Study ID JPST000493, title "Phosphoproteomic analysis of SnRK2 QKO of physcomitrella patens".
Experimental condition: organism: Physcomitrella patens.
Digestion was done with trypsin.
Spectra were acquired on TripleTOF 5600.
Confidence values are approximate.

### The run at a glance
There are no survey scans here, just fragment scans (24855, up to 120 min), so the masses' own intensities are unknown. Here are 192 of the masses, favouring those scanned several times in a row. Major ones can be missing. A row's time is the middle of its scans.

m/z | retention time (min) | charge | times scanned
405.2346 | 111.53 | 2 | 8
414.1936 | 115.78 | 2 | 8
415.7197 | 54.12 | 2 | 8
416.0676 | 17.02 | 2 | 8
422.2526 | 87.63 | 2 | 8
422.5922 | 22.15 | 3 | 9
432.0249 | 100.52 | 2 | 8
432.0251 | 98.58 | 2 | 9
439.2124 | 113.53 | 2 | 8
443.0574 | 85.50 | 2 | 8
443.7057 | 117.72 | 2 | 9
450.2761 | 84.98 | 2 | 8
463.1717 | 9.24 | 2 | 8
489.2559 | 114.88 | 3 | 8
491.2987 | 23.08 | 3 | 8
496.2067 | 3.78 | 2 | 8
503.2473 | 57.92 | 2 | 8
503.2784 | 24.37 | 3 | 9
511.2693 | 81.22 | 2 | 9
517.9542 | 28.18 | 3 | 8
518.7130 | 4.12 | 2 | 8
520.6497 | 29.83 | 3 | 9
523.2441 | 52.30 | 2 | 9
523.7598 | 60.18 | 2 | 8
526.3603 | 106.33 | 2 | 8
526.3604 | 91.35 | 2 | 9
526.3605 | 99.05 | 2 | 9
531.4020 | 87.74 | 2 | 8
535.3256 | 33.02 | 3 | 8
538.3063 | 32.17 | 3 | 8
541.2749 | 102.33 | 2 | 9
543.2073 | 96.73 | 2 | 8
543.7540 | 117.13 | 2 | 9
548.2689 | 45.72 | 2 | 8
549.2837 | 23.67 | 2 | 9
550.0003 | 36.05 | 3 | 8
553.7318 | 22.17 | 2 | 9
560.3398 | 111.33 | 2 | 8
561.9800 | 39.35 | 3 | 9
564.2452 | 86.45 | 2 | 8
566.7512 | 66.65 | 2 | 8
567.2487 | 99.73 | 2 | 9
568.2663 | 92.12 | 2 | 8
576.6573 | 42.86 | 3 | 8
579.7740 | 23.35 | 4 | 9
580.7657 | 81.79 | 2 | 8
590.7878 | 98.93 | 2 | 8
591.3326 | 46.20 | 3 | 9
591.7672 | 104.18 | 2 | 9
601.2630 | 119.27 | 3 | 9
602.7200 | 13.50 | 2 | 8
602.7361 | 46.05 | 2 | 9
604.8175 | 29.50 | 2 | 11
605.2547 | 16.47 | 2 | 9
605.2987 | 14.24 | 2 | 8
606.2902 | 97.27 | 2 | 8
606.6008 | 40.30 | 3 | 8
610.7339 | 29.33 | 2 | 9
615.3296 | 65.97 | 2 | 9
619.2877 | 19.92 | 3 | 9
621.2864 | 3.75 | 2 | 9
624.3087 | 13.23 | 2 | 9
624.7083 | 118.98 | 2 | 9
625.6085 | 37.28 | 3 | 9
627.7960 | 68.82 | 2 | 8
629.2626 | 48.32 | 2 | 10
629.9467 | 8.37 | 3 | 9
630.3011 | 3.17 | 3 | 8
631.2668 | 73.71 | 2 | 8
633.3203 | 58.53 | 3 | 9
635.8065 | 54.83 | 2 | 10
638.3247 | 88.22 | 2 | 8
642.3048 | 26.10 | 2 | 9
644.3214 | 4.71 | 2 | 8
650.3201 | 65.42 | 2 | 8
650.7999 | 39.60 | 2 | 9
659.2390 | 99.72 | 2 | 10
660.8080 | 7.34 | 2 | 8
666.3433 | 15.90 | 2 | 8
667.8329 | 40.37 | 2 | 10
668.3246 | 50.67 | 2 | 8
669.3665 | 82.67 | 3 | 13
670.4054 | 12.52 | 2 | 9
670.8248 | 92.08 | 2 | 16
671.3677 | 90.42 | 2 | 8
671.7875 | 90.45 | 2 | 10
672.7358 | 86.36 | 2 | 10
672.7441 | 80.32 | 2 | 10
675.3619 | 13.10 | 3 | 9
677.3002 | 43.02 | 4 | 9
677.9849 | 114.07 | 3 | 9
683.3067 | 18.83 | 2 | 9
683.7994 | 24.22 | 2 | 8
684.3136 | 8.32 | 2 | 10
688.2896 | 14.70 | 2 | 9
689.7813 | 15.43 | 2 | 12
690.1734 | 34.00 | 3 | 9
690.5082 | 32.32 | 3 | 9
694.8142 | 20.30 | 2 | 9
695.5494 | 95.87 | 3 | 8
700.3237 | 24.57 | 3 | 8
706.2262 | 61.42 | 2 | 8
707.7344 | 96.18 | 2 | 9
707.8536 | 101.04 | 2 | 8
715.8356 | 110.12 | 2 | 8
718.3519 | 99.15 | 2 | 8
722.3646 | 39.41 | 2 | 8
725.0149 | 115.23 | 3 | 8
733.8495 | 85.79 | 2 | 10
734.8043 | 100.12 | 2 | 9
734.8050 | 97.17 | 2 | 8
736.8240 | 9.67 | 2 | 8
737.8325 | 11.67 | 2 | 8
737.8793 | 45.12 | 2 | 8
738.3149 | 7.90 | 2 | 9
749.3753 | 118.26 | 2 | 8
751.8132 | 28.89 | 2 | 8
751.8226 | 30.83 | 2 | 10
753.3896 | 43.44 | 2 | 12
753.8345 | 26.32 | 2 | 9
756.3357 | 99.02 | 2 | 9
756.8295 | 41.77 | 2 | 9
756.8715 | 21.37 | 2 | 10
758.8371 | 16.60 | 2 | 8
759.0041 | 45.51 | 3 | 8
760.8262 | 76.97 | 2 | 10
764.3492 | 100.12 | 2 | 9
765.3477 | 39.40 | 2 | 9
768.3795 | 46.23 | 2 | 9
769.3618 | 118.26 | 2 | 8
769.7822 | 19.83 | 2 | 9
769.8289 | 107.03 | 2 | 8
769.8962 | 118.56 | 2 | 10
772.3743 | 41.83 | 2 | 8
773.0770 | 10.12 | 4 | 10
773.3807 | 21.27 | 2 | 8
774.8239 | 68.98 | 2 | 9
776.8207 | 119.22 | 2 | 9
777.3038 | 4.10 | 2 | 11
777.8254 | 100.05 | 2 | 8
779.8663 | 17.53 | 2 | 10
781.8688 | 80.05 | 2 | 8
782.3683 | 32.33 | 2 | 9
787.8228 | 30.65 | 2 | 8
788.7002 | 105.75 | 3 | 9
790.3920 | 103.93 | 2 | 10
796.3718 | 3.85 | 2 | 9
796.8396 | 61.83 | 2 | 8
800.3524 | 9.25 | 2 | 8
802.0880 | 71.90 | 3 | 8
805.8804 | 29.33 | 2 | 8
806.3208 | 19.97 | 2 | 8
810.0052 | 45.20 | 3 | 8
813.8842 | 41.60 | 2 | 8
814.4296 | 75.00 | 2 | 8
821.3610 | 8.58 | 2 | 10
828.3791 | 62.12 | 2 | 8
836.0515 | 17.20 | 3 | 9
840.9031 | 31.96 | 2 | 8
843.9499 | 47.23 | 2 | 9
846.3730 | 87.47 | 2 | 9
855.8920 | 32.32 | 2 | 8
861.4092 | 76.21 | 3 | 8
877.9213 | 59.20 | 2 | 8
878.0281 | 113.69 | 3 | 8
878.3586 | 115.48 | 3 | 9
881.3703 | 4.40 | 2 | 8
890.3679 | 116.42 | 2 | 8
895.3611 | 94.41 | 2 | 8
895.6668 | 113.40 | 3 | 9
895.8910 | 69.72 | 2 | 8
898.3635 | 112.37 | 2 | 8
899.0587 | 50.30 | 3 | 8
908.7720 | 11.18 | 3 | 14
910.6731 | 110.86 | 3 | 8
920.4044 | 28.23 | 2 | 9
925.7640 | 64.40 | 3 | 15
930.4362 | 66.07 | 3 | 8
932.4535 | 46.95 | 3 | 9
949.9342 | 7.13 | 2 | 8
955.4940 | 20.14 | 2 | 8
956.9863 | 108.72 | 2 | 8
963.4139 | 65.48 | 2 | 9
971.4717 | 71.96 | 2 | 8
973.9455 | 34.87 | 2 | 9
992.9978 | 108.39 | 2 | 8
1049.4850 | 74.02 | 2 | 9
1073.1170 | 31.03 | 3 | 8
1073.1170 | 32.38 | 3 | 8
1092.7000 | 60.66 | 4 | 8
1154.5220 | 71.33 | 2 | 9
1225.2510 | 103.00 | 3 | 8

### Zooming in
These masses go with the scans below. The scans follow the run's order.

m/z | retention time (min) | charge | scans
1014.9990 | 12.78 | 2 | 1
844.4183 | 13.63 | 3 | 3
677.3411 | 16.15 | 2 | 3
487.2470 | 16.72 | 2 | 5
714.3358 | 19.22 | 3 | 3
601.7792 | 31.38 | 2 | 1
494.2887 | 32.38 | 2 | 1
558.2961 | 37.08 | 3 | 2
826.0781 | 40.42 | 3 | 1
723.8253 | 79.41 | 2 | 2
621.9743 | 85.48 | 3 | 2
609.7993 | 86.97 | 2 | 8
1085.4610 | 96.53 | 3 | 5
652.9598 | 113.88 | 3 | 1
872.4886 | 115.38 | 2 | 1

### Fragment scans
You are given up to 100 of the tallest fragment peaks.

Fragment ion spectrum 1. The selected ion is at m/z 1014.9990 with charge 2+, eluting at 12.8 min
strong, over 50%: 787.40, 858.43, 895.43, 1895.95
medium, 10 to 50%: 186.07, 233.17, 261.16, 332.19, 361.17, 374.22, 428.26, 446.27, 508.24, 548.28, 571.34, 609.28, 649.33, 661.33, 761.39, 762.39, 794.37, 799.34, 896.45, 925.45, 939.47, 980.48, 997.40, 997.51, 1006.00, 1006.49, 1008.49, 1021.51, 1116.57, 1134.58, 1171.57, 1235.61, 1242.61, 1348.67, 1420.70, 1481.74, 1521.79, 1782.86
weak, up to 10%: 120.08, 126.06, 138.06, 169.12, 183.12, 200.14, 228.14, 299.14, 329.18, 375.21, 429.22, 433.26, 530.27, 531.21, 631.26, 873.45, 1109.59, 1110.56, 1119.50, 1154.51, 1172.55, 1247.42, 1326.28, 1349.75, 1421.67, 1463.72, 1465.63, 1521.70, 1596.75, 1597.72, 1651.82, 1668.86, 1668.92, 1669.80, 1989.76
Assignments: y3 at 361.17 | y4 at 508.24 | y5 at 609.28 | y7 at 794.37 | y8 at 895.43 | y9 at 1008.49 | y10 at 1171.57 | y11 at 1242.61 | y14 at 1481.74 | y15 at 1596.75 | b2 at 261.16 | b3 at 332.19 | b5 at 548.28 | b8 at 787.40 | b9 at 858.43 | b10 at 1021.51 | b11 at 1134.58 | b12 at 1235.61 | b14 at 1420.70 | b15 at 1521.79 | b16 at 1668.86 | b17 at 1782.86 | b18 at 1895.95 | y14-H2O at 1463.72 | b5-H2O at 530.27 | b11-H2O at 1116.57 | b16-NH3 at 1651.82 | a2 at 233.17 | parent-H2O^2 at 1006.00 | parent-NH3^2 at 1006.49 | internal-NI-CO at 200.14 | internal-NI at 228.14
Best match: FLATDPAAAYITGQTFNID - very strong

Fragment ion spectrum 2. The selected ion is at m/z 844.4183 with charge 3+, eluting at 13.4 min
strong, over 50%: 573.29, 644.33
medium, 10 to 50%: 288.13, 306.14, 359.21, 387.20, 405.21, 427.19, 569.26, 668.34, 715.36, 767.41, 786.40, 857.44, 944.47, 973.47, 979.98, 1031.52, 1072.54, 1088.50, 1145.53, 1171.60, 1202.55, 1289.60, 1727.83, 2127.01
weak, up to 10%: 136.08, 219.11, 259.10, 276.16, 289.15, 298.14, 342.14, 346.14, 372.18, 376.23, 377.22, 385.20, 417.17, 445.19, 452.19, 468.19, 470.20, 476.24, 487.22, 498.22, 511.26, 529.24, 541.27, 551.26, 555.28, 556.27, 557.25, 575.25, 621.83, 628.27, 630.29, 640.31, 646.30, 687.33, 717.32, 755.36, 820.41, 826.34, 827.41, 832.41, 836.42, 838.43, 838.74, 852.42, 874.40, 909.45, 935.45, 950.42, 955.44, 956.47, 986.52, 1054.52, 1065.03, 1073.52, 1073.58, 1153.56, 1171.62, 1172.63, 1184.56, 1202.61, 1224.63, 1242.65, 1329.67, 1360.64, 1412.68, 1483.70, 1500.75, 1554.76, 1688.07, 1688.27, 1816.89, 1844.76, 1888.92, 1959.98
Assignments: y4 at 476.24 | y5 at 573.29 | y6 at 644.33 | y7 at 715.36 | y8 at 786.40 | y9 at 857.44 | y10 at 944.47 | y11 at 1031.52 | y12 at 1088.50 | y13 at 1145.53 | y14 at 1202.55 | y15 at 1289.60 | y16 at 1360.64 | b2 at 219.11 | b3 at 306.14 | b4 at 405.21 | b11 at 874.40 | b12 at 973.47 | b13 at 1072.54 | b14 at 1171.60 | b15 at 1242.65 | b16 at 1329.67 | b19 at 1500.75 | b23 at 1816.89 | b27 at 2127.01 | y5-H2O at 555.28 | y5-NH3 at 556.27 | y8-NH3^2 at 385.20 | y14-H2O at 1184.56 | y19-H2O^2 at 820.41 | b3-H2O at 288.13 | b4-H2O at 387.20 | b13-H2O at 1054.52 | b15-H2O at 1224.63 | b22-H2O at 1727.83 | a4 at 377.22 | parent-H2O^3 at 838.43 | parent-NH3^3 at 838.74
Best match: FASVPSGGGGGVVVASGGGSSAAAAPAEEK - very strong

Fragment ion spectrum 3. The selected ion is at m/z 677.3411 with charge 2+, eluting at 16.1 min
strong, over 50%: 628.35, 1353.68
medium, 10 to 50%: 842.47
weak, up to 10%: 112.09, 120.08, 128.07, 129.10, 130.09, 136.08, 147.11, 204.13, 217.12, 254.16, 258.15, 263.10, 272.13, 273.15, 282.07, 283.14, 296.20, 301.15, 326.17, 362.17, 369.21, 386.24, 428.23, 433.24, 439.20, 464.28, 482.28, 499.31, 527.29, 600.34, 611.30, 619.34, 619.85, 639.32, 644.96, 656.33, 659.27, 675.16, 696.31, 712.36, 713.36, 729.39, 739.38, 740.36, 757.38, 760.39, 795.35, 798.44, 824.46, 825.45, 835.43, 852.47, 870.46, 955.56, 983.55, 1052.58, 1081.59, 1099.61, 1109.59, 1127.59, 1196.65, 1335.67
Assignments: y1 at 147.11 | y2 at 204.13 | b2 at 254.16 | b4 at 428.23 | b5 at 527.29 | b6 at 656.33 | b7 at 757.38 | b8 at 870.46 | b9 at 983.55 | y1-H2O at 129.10 | y3-H3PO4 at 273.15 | y4-H3PO4 at 386.24 | y11-H3PO4 at 1099.61 | b6-NH3 at 639.32 | b7-H2O at 739.38 | b7-NH3 at 740.36 | b8-H2O at 852.47 | b10-H3PO4 at 1052.58 | b11-H3PO4 at 1109.59 | a8 at 842.47 | a9 at 955.56 | parent-H3PO4^2 at 628.35 | parent at 1353.68
Best match: RPSSVETLLS[Phospho]GK - very strong

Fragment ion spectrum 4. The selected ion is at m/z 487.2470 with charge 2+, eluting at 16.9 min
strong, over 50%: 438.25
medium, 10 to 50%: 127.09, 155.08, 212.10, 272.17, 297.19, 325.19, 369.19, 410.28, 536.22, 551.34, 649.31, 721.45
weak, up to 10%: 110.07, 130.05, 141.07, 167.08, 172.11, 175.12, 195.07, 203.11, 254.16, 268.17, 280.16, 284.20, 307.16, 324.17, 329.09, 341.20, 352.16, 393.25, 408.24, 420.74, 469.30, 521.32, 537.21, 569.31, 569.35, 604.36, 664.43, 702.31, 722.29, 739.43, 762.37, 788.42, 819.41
Assignments: y1 at 175.12 | y2 at 272.17 | y4 at 536.22 | y5 at 649.31 | y7 at 819.41 | b2 at 155.08 | b3 at 212.10 | b4 at 325.19 | b7 at 702.31 | y2-H2O at 254.16 | y3-H3PO4 at 341.20 | y5-H3PO4 at 551.34 | y7-H3PO4 at 721.45 | a2 at 127.09 | a4 at 297.19 | parent-H3PO4^2 at 438.25 | internal-PGL at 268.17 | internal-GLI at 284.20
Best match: GPGLIPS[Phospho]PR - very strong

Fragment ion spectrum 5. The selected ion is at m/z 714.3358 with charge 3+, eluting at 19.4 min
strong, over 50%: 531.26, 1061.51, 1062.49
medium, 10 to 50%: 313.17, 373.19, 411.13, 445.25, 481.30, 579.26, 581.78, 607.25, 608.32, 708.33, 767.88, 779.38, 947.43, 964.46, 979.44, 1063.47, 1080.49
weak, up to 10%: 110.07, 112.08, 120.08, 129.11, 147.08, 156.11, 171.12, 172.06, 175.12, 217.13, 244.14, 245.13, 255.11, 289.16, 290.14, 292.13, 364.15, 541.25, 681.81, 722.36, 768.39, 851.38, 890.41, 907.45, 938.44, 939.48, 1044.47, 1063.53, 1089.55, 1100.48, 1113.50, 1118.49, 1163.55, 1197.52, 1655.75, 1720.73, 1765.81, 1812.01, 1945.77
Assignments: y1 at 175.12 | y2 at 289.16 | y4 at 445.25 | y5 at 608.32 | y6 at 722.36 | y7 at 779.38 | y8 at 907.45 | y9 at 964.46 | y10 at 1061.51 | y10^2 at 531.26 | y11^2 at 581.78 | y14^2 at 767.88 | b2 at 244.14 | b3 at 411.13 | b5 at 607.25 | b7 at 851.38 | b8 at 979.44 | b9 at 1080.49 | b12^2 at 681.81 | y8-NH3 at 890.41 | y9-NH3 at 947.43 | y10-NH3 at 1044.47 | b3-H3PO4 at 313.17 | b9-H2O at 1062.49 | b9-NH3 at 1063.47 | parent-H2O^3 at 708.33 | internal-PF-CO at 217.13 | internal-PF at 245.13 | imm F at 120.08
Best match: SRS[Phospho]PVPFQTPGQGNYGVNR - strong or S[Phospho]RSPVPFQTPGQGNYGVNR - very weak
Same sequence; the site is what is uncertain.

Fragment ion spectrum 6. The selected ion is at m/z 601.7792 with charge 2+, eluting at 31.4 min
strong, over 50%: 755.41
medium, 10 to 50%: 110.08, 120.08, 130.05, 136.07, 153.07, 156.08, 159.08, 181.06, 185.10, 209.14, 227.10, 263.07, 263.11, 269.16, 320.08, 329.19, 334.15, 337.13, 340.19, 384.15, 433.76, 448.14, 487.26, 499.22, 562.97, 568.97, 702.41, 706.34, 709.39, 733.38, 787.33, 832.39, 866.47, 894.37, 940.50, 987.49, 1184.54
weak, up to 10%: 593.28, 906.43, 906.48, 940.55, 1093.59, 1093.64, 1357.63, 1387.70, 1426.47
Assignments: y1 at 156.08 | y2 at 269.16 | y6 at 755.41 | y8 at 940.50 | b2 at 263.07 | b4 at 448.14 | b7 at 787.33 | b4-CH4SO at 384.15 | internal-PELF at 487.26 | imm F at 120.08
Best match: M[Oxidation]DGQPELFIH - very strong

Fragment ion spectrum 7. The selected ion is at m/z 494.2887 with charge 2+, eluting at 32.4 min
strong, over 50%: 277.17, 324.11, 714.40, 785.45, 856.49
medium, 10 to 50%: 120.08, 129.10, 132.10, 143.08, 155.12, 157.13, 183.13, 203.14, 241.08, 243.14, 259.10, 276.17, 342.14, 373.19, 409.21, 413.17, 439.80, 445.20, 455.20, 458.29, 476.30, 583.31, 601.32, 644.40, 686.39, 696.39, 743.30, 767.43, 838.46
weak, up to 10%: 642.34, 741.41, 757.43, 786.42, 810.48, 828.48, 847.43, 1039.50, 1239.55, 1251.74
Assignments: y1 at 132.10 | y2 at 203.14 | b5 at 601.32 | b6 at 714.40 | b7 at 785.45 | b8 at 856.49 | b5-H2O at 583.31 | b6-H2O at 696.39 | b7-H2O at 767.43 | b8-H2O at 838.46 | a8 at 828.48 | internal-AA at 143.08
Best match: KLEETIAAL - very strong

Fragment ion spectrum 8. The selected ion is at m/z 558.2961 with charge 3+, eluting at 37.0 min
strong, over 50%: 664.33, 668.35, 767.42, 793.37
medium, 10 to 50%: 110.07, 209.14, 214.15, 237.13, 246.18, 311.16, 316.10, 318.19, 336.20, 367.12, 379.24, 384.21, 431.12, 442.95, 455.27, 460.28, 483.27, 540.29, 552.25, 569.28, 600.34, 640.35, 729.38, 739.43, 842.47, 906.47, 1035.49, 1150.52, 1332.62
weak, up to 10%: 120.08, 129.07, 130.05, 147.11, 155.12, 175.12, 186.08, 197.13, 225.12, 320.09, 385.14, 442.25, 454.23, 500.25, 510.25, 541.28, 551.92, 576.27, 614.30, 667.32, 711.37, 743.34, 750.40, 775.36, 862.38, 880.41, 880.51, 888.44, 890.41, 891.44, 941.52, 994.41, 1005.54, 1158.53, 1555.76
Assignments: y1 at 147.11 | y2 at 246.18 | y4 at 460.28 | y6 at 664.33 | y7 at 793.37 | y8 at 906.47 | y9 at 1005.54 | b2 at 237.13 | b3 at 336.20 | b4 at 483.27 | b5 at 540.29 | b6 at 668.35 | b7 at 767.42 | b7^2 at 384.21 | b8 at 880.51 | y6-CH4SO at 600.34 | y7-CH4SO at 729.38 | y7-H2O at 775.36 | y8-H2O at 888.44 | y9-CH4SO at 941.52 | b3-H2O at 318.19 | b7-NH3 at 750.40 | a2 at 209.14 | a4 at 455.27 | a6 at 640.35 | a7 at 739.43 | internal-GM[Oxidation]D at 320.09 | imm H at 110.07 | imm F at 120.08
Best match: HVVFGQVIEGM[Oxidation]DVVK - very strong

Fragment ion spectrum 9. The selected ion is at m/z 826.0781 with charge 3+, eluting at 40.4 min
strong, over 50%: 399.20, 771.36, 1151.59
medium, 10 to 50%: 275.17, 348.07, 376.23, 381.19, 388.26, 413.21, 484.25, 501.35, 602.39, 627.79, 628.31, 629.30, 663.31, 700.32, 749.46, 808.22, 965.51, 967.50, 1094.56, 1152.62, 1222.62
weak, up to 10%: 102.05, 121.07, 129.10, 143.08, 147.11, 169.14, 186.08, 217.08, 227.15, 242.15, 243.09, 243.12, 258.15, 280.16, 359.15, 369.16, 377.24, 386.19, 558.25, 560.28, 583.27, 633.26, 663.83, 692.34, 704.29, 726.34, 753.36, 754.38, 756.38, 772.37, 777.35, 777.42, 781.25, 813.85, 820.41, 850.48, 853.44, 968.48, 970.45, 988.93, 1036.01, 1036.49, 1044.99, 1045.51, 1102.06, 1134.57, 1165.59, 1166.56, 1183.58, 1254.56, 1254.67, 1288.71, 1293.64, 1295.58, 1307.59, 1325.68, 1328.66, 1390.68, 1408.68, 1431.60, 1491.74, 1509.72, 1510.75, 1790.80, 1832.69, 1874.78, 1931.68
Assignments: y1 at 147.11 | y2 at 275.17 | y3 at 388.26 | y5 at 602.39 | y6 at 749.46 | y8 at 965.51 | y9 at 1094.56 | y10 at 1151.59 | y11 at 1222.62 | y12 at 1293.64 | y13 at 1408.68 | y14 at 1509.72 | y16^2 at 853.44 | b2 at 143.08 | b8 at 700.32 | b9 at 771.36 | b9^2 at 386.19 | b11 at 967.50 | b11^2 at 484.25 | b14^2 at 627.79 | b15^2 at 663.31 | b18^2 at 813.85 | b22^2 at 1044.99 | y1-H2O at 129.10 | y2-NH3 at 258.15 | y10-NH3 at 1134.57 | y13-H2O at 1390.68 | y14-H2O at 1491.74 | b9-H2O at 753.36 | b13-H2O^2 at 583.27 | b22-NH3^2 at 1036.49 | parent-NH3^3 at 820.41 | internal-TD at 217.08 | imm E at 102.05
Best match: AAAGKGEDAPVTDAAGEDTFTIIQK - very strong

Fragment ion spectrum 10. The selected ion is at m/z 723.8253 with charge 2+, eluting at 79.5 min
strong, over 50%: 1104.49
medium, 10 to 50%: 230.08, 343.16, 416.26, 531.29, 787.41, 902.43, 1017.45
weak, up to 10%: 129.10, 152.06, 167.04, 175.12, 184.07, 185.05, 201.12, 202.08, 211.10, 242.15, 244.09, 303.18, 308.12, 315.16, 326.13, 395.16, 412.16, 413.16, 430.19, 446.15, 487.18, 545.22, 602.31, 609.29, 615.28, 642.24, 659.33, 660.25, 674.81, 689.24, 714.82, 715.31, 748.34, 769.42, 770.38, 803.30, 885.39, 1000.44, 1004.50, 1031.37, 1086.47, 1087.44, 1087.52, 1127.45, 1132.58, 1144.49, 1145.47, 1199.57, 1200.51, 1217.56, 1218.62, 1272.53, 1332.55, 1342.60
Assignments: y1 at 175.12 | y2 at 303.18 | y3 at 416.26 | y4 at 531.29 | y5 at 659.33 | y6 at 787.41 | y7 at 902.43 | y8 at 1017.45 | y9 at 1104.49 | y10 at 1217.56 | y10^2 at 609.29 | b2 at 230.08 | b3 at 343.16 | b4 at 430.19 | b5 at 545.22 | b6 at 660.25 | b9 at 1031.37 | b10 at 1144.49 | b11 at 1272.53 | y6-NH3 at 770.38 | y7-NH3 at 885.39 | y8-NH3 at 1000.44 | y9-H2O at 1086.47 | y10-H2O at 1199.57 | b3-NH3 at 326.13 | b4-NH3 at 413.16 | b6-H2O at 642.24 | b10-NH3 at 1127.45 | a2 at 202.08 | a3 at 315.16 | parent-H2O^2 at 714.82 | parent-NH3^2 at 715.31 | internal-IS at 201.12 | internal-IQ at 242.15
Best match: NDISDDQQDIQR - very strong

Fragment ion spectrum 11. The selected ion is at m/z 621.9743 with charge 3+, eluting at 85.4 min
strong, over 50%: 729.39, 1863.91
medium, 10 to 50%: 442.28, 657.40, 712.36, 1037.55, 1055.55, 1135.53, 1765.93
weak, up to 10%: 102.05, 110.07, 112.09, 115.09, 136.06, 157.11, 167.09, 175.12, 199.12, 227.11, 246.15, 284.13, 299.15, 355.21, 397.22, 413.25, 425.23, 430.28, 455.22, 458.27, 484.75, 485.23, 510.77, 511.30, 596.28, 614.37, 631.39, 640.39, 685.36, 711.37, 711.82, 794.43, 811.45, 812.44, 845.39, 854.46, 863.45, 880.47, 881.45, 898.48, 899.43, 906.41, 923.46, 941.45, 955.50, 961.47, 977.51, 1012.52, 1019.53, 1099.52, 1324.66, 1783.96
Assignments: y1 at 175.12 | y2 at 246.15 | y4 at 442.28 | y8^2 at 455.22 | y10 at 1135.53 | b4 at 458.27 | b6 at 614.37 | b7 at 729.39 | b9 at 955.50 | b10 at 1012.52 | b11 at 1099.52 | b13^2 at 711.82 | b16^2 at 845.39 | y1-H2O at 157.11 | y5-H3PO4 at 511.30 | y8-H3PO4 at 811.45 | y10-H3PO4 at 1037.55 | b2-NH3 at 227.11 | b7-H2O at 711.37 | b7-NH3 at 712.36 | b13-H3PO4 at 1324.66 | parent at 1863.91 | imm E at 102.05
Best match: RSTLVGDPEGSRS[Phospho]PVAR - very strong

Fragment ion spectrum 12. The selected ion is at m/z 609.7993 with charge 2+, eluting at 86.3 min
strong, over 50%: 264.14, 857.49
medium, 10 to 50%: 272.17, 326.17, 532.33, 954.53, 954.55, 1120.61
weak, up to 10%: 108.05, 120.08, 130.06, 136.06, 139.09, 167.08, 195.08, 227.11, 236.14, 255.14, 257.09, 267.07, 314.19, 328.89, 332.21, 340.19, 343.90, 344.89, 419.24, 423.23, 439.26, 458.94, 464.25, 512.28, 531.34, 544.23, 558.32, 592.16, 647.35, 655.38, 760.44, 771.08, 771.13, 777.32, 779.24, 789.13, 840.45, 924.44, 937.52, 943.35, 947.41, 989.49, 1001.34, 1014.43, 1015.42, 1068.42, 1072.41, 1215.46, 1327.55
Assignments: y2 at 272.17 | y3 at 419.24 | y4 at 532.33 | y5 at 647.35 | y6 at 760.44 | y7 at 857.49 | y8 at 954.55 | b8 at 947.41 | y2-NH3 at 255.14 | y7-NH3 at 840.45 | y8-NH3 at 937.52 | b2-H3PO4 at 167.08 | b3-H3PO4 at 264.14 | internal-PID at 326.17 | internal-PPID at 423.23 | internal-PIDL at 439.26 | imm F at 120.08
Best match: S[Phospho]PPPIDLFPR - very strong

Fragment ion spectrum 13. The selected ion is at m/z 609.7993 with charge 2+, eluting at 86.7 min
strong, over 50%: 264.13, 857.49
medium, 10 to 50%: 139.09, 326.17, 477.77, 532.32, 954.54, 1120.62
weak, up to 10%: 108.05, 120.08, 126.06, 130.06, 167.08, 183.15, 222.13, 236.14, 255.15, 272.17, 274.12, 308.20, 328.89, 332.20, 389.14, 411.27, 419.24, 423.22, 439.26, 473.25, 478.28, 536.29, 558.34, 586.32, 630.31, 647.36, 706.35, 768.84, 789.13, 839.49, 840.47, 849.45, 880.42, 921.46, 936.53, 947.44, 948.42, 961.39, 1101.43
Same precursor as scan 12 and at about the same time. Shared peaks include that scan's y2, y3, y4, y5, y7 and y8.
Assignments: y2 at 272.17 | y3 at 419.24 | y4 at 532.32 | y5 at 647.36 | y7 at 857.49 | y8 at 954.54 | y8^2 at 477.77 | b8 at 947.44 | y2-NH3 at 255.15 | y7-H2O at 839.49 | y7-NH3 at 840.47 | y8-H2O at 936.53 | b2-H3PO4 at 167.08 | b3-H3PO4 at 264.13 | b8-H3PO4 at 849.45 | internal-PID at 326.17 | internal-PIDL at 439.26 | internal-PIDLF at 586.32 | imm F at 120.08
Best match: S[Phospho]PPPIDLFPR - very strong

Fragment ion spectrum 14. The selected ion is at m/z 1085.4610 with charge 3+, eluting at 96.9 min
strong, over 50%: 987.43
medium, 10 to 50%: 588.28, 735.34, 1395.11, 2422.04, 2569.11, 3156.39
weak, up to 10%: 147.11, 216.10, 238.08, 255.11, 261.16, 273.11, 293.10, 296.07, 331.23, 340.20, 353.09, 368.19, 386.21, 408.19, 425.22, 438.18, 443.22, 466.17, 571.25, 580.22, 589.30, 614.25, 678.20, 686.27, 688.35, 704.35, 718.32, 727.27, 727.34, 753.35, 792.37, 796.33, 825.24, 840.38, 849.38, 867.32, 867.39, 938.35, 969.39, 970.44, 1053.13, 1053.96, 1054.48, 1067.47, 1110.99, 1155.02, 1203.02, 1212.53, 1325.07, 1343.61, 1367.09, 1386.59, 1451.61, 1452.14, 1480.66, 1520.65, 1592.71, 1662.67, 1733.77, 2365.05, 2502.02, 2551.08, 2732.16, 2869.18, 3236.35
Assignments: y1 at 147.11 | y3 at 331.23 | y6 at 704.35 | y12 at 1343.61 | y16 at 1733.77 | y16^2 at 867.39 | y19^2 at 1053.96 | y20^2 at 1110.99 | y22 at 2365.05 | y23 at 2422.04 | y24 at 2569.11 | y25 at 2732.16 | y26^2 at 1395.11 | b2 at 296.07 | b3 at 353.09 | b4 at 466.17 | y7-NH3^2 at 408.19 | y23-NH3^2 at 1203.02 | y24-H2O at 2551.08 | y26-NH3^2 at 1386.59 | b3-H3PO4 at 255.11 | b4-H3PO4 at 368.19 | b5-H3PO4 at 425.22 | b6-H3PO4 at 588.28 | b7-H3PO4 at 735.34 | b8-H3PO4 at 792.37 | b9-H3PO4 at 849.38 | a4 at 438.18 | internal-EEAL at 443.22
Best match: S[Phospho]QGLGYFGGSNPFEAATM[Oxidation]GSTHEQDEEALK - very strong

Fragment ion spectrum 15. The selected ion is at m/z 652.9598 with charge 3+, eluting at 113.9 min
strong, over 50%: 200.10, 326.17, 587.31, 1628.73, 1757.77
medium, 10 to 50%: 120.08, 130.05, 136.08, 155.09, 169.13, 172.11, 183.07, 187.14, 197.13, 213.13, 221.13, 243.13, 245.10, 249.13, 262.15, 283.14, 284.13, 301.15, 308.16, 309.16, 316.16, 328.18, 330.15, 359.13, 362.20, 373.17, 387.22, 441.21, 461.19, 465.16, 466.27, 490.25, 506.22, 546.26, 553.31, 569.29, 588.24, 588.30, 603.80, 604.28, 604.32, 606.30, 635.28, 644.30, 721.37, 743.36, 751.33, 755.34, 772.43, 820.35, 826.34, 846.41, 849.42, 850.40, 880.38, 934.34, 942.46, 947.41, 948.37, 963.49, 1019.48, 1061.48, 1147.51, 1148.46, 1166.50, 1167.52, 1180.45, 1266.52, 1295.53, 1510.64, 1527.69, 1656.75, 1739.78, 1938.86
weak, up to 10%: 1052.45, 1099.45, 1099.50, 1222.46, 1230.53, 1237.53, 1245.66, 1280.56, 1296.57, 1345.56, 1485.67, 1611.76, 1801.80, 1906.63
Assignments: y4 at 490.25 | y5 at 587.31 | y7 at 772.43 | y9 at 1295.53 | y11^2 at 755.34 | y12 at 1656.75 | y13 at 1757.77 | b2 at 200.10 | b3 at 301.15 | y3-H2O at 373.17 | y5-H2O at 569.29 | y12-NH3^2 at 820.35 | y13-H2O at 1739.78 | b3-H2O at 283.14 | b3-NH3 at 284.13 | a2 at 172.11 | internal-PVE-H2O at 308.16 | internal-PVE at 326.17 | imm F at 120.08
Best match: AQTFTIDC[Glutathione]GKPVEDK - strong

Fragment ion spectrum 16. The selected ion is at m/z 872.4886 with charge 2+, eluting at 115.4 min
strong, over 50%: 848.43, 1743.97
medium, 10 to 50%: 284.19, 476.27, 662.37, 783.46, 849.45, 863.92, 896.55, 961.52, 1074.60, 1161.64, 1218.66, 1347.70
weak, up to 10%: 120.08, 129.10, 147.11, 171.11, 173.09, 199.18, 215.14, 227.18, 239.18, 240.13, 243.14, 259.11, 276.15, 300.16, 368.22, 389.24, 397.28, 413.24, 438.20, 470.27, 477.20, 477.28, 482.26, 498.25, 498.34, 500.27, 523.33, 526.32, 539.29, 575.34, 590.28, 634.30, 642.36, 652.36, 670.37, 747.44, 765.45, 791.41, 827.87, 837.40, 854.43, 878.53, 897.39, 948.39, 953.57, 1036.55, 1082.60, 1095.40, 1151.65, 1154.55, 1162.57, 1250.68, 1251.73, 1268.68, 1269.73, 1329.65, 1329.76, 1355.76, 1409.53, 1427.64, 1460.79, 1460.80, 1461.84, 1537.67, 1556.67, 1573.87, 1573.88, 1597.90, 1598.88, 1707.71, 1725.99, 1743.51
Assignments: y2 at 276.15 | y3 at 389.24 | y4 at 476.27 | y5 at 575.34 | y6 at 662.37 | y7 at 791.41 | y8 at 848.43 | y9 at 961.52 | y10 at 1074.60 | y11 at 1161.64 | y12 at 1218.66 | y13 at 1347.70 | y14 at 1460.79 | y15 at 1573.87 | b2 at 171.11 | b3 at 284.19 | b4 at 397.28 | b5 at 526.32 | b7 at 670.37 | b8 at 783.46 | b9 at 896.55 | b10 at 953.57 | b11 at 1082.60 | b14 at 1355.76 | y1-H2O at 129.10 | b7-H2O at 652.36 | b8-H2O at 765.45 | b9-H2O at 878.53 | b12-H2O at 1151.65 | b13-H2O at 1250.68 | parent at 1743.97 | internal-IL-CO at 199.18 | internal-IL at 227.18 | internal-LEG at 300.16
Best match: GILLEGSLLGESVSLEK - very strong

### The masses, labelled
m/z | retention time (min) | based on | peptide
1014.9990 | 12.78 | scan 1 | FLATDPAAAYITGQTFNID
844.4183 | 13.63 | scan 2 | FASVPSGGGGGVVVASGGGSSAAAAPAEEK
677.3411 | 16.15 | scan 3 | RPSSVETLLS[Phospho]GK
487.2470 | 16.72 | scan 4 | GPGLIPS[Phospho]PR
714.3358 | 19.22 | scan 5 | SRS[Phospho]PVPFQTPGQGNYGVNR (site uncertain)
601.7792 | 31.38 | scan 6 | M[Oxidation]DGQPELFIH
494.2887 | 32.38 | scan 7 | KLEETIAAL
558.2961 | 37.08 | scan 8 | HVVFGQVIEGM[Oxidation]DVVK
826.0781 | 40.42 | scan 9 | AAAGKGEDAPVTDAAGEDTFTIIQK
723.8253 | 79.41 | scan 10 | NDISDDQQDIQR
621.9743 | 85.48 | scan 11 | RSTLVGDPEGSRS[Phospho]PVAR
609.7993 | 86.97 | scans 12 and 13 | S[Phospho]PPPIDLFPR
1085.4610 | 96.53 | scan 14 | S[Phospho]QGLGYFGGSNPFEAATM[Oxidation]GSTHEQDEEALK
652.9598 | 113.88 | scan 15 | AQTFTIDC[Glutathione]GKPVEDK
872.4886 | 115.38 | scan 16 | GILLEGSLLGESVSLEK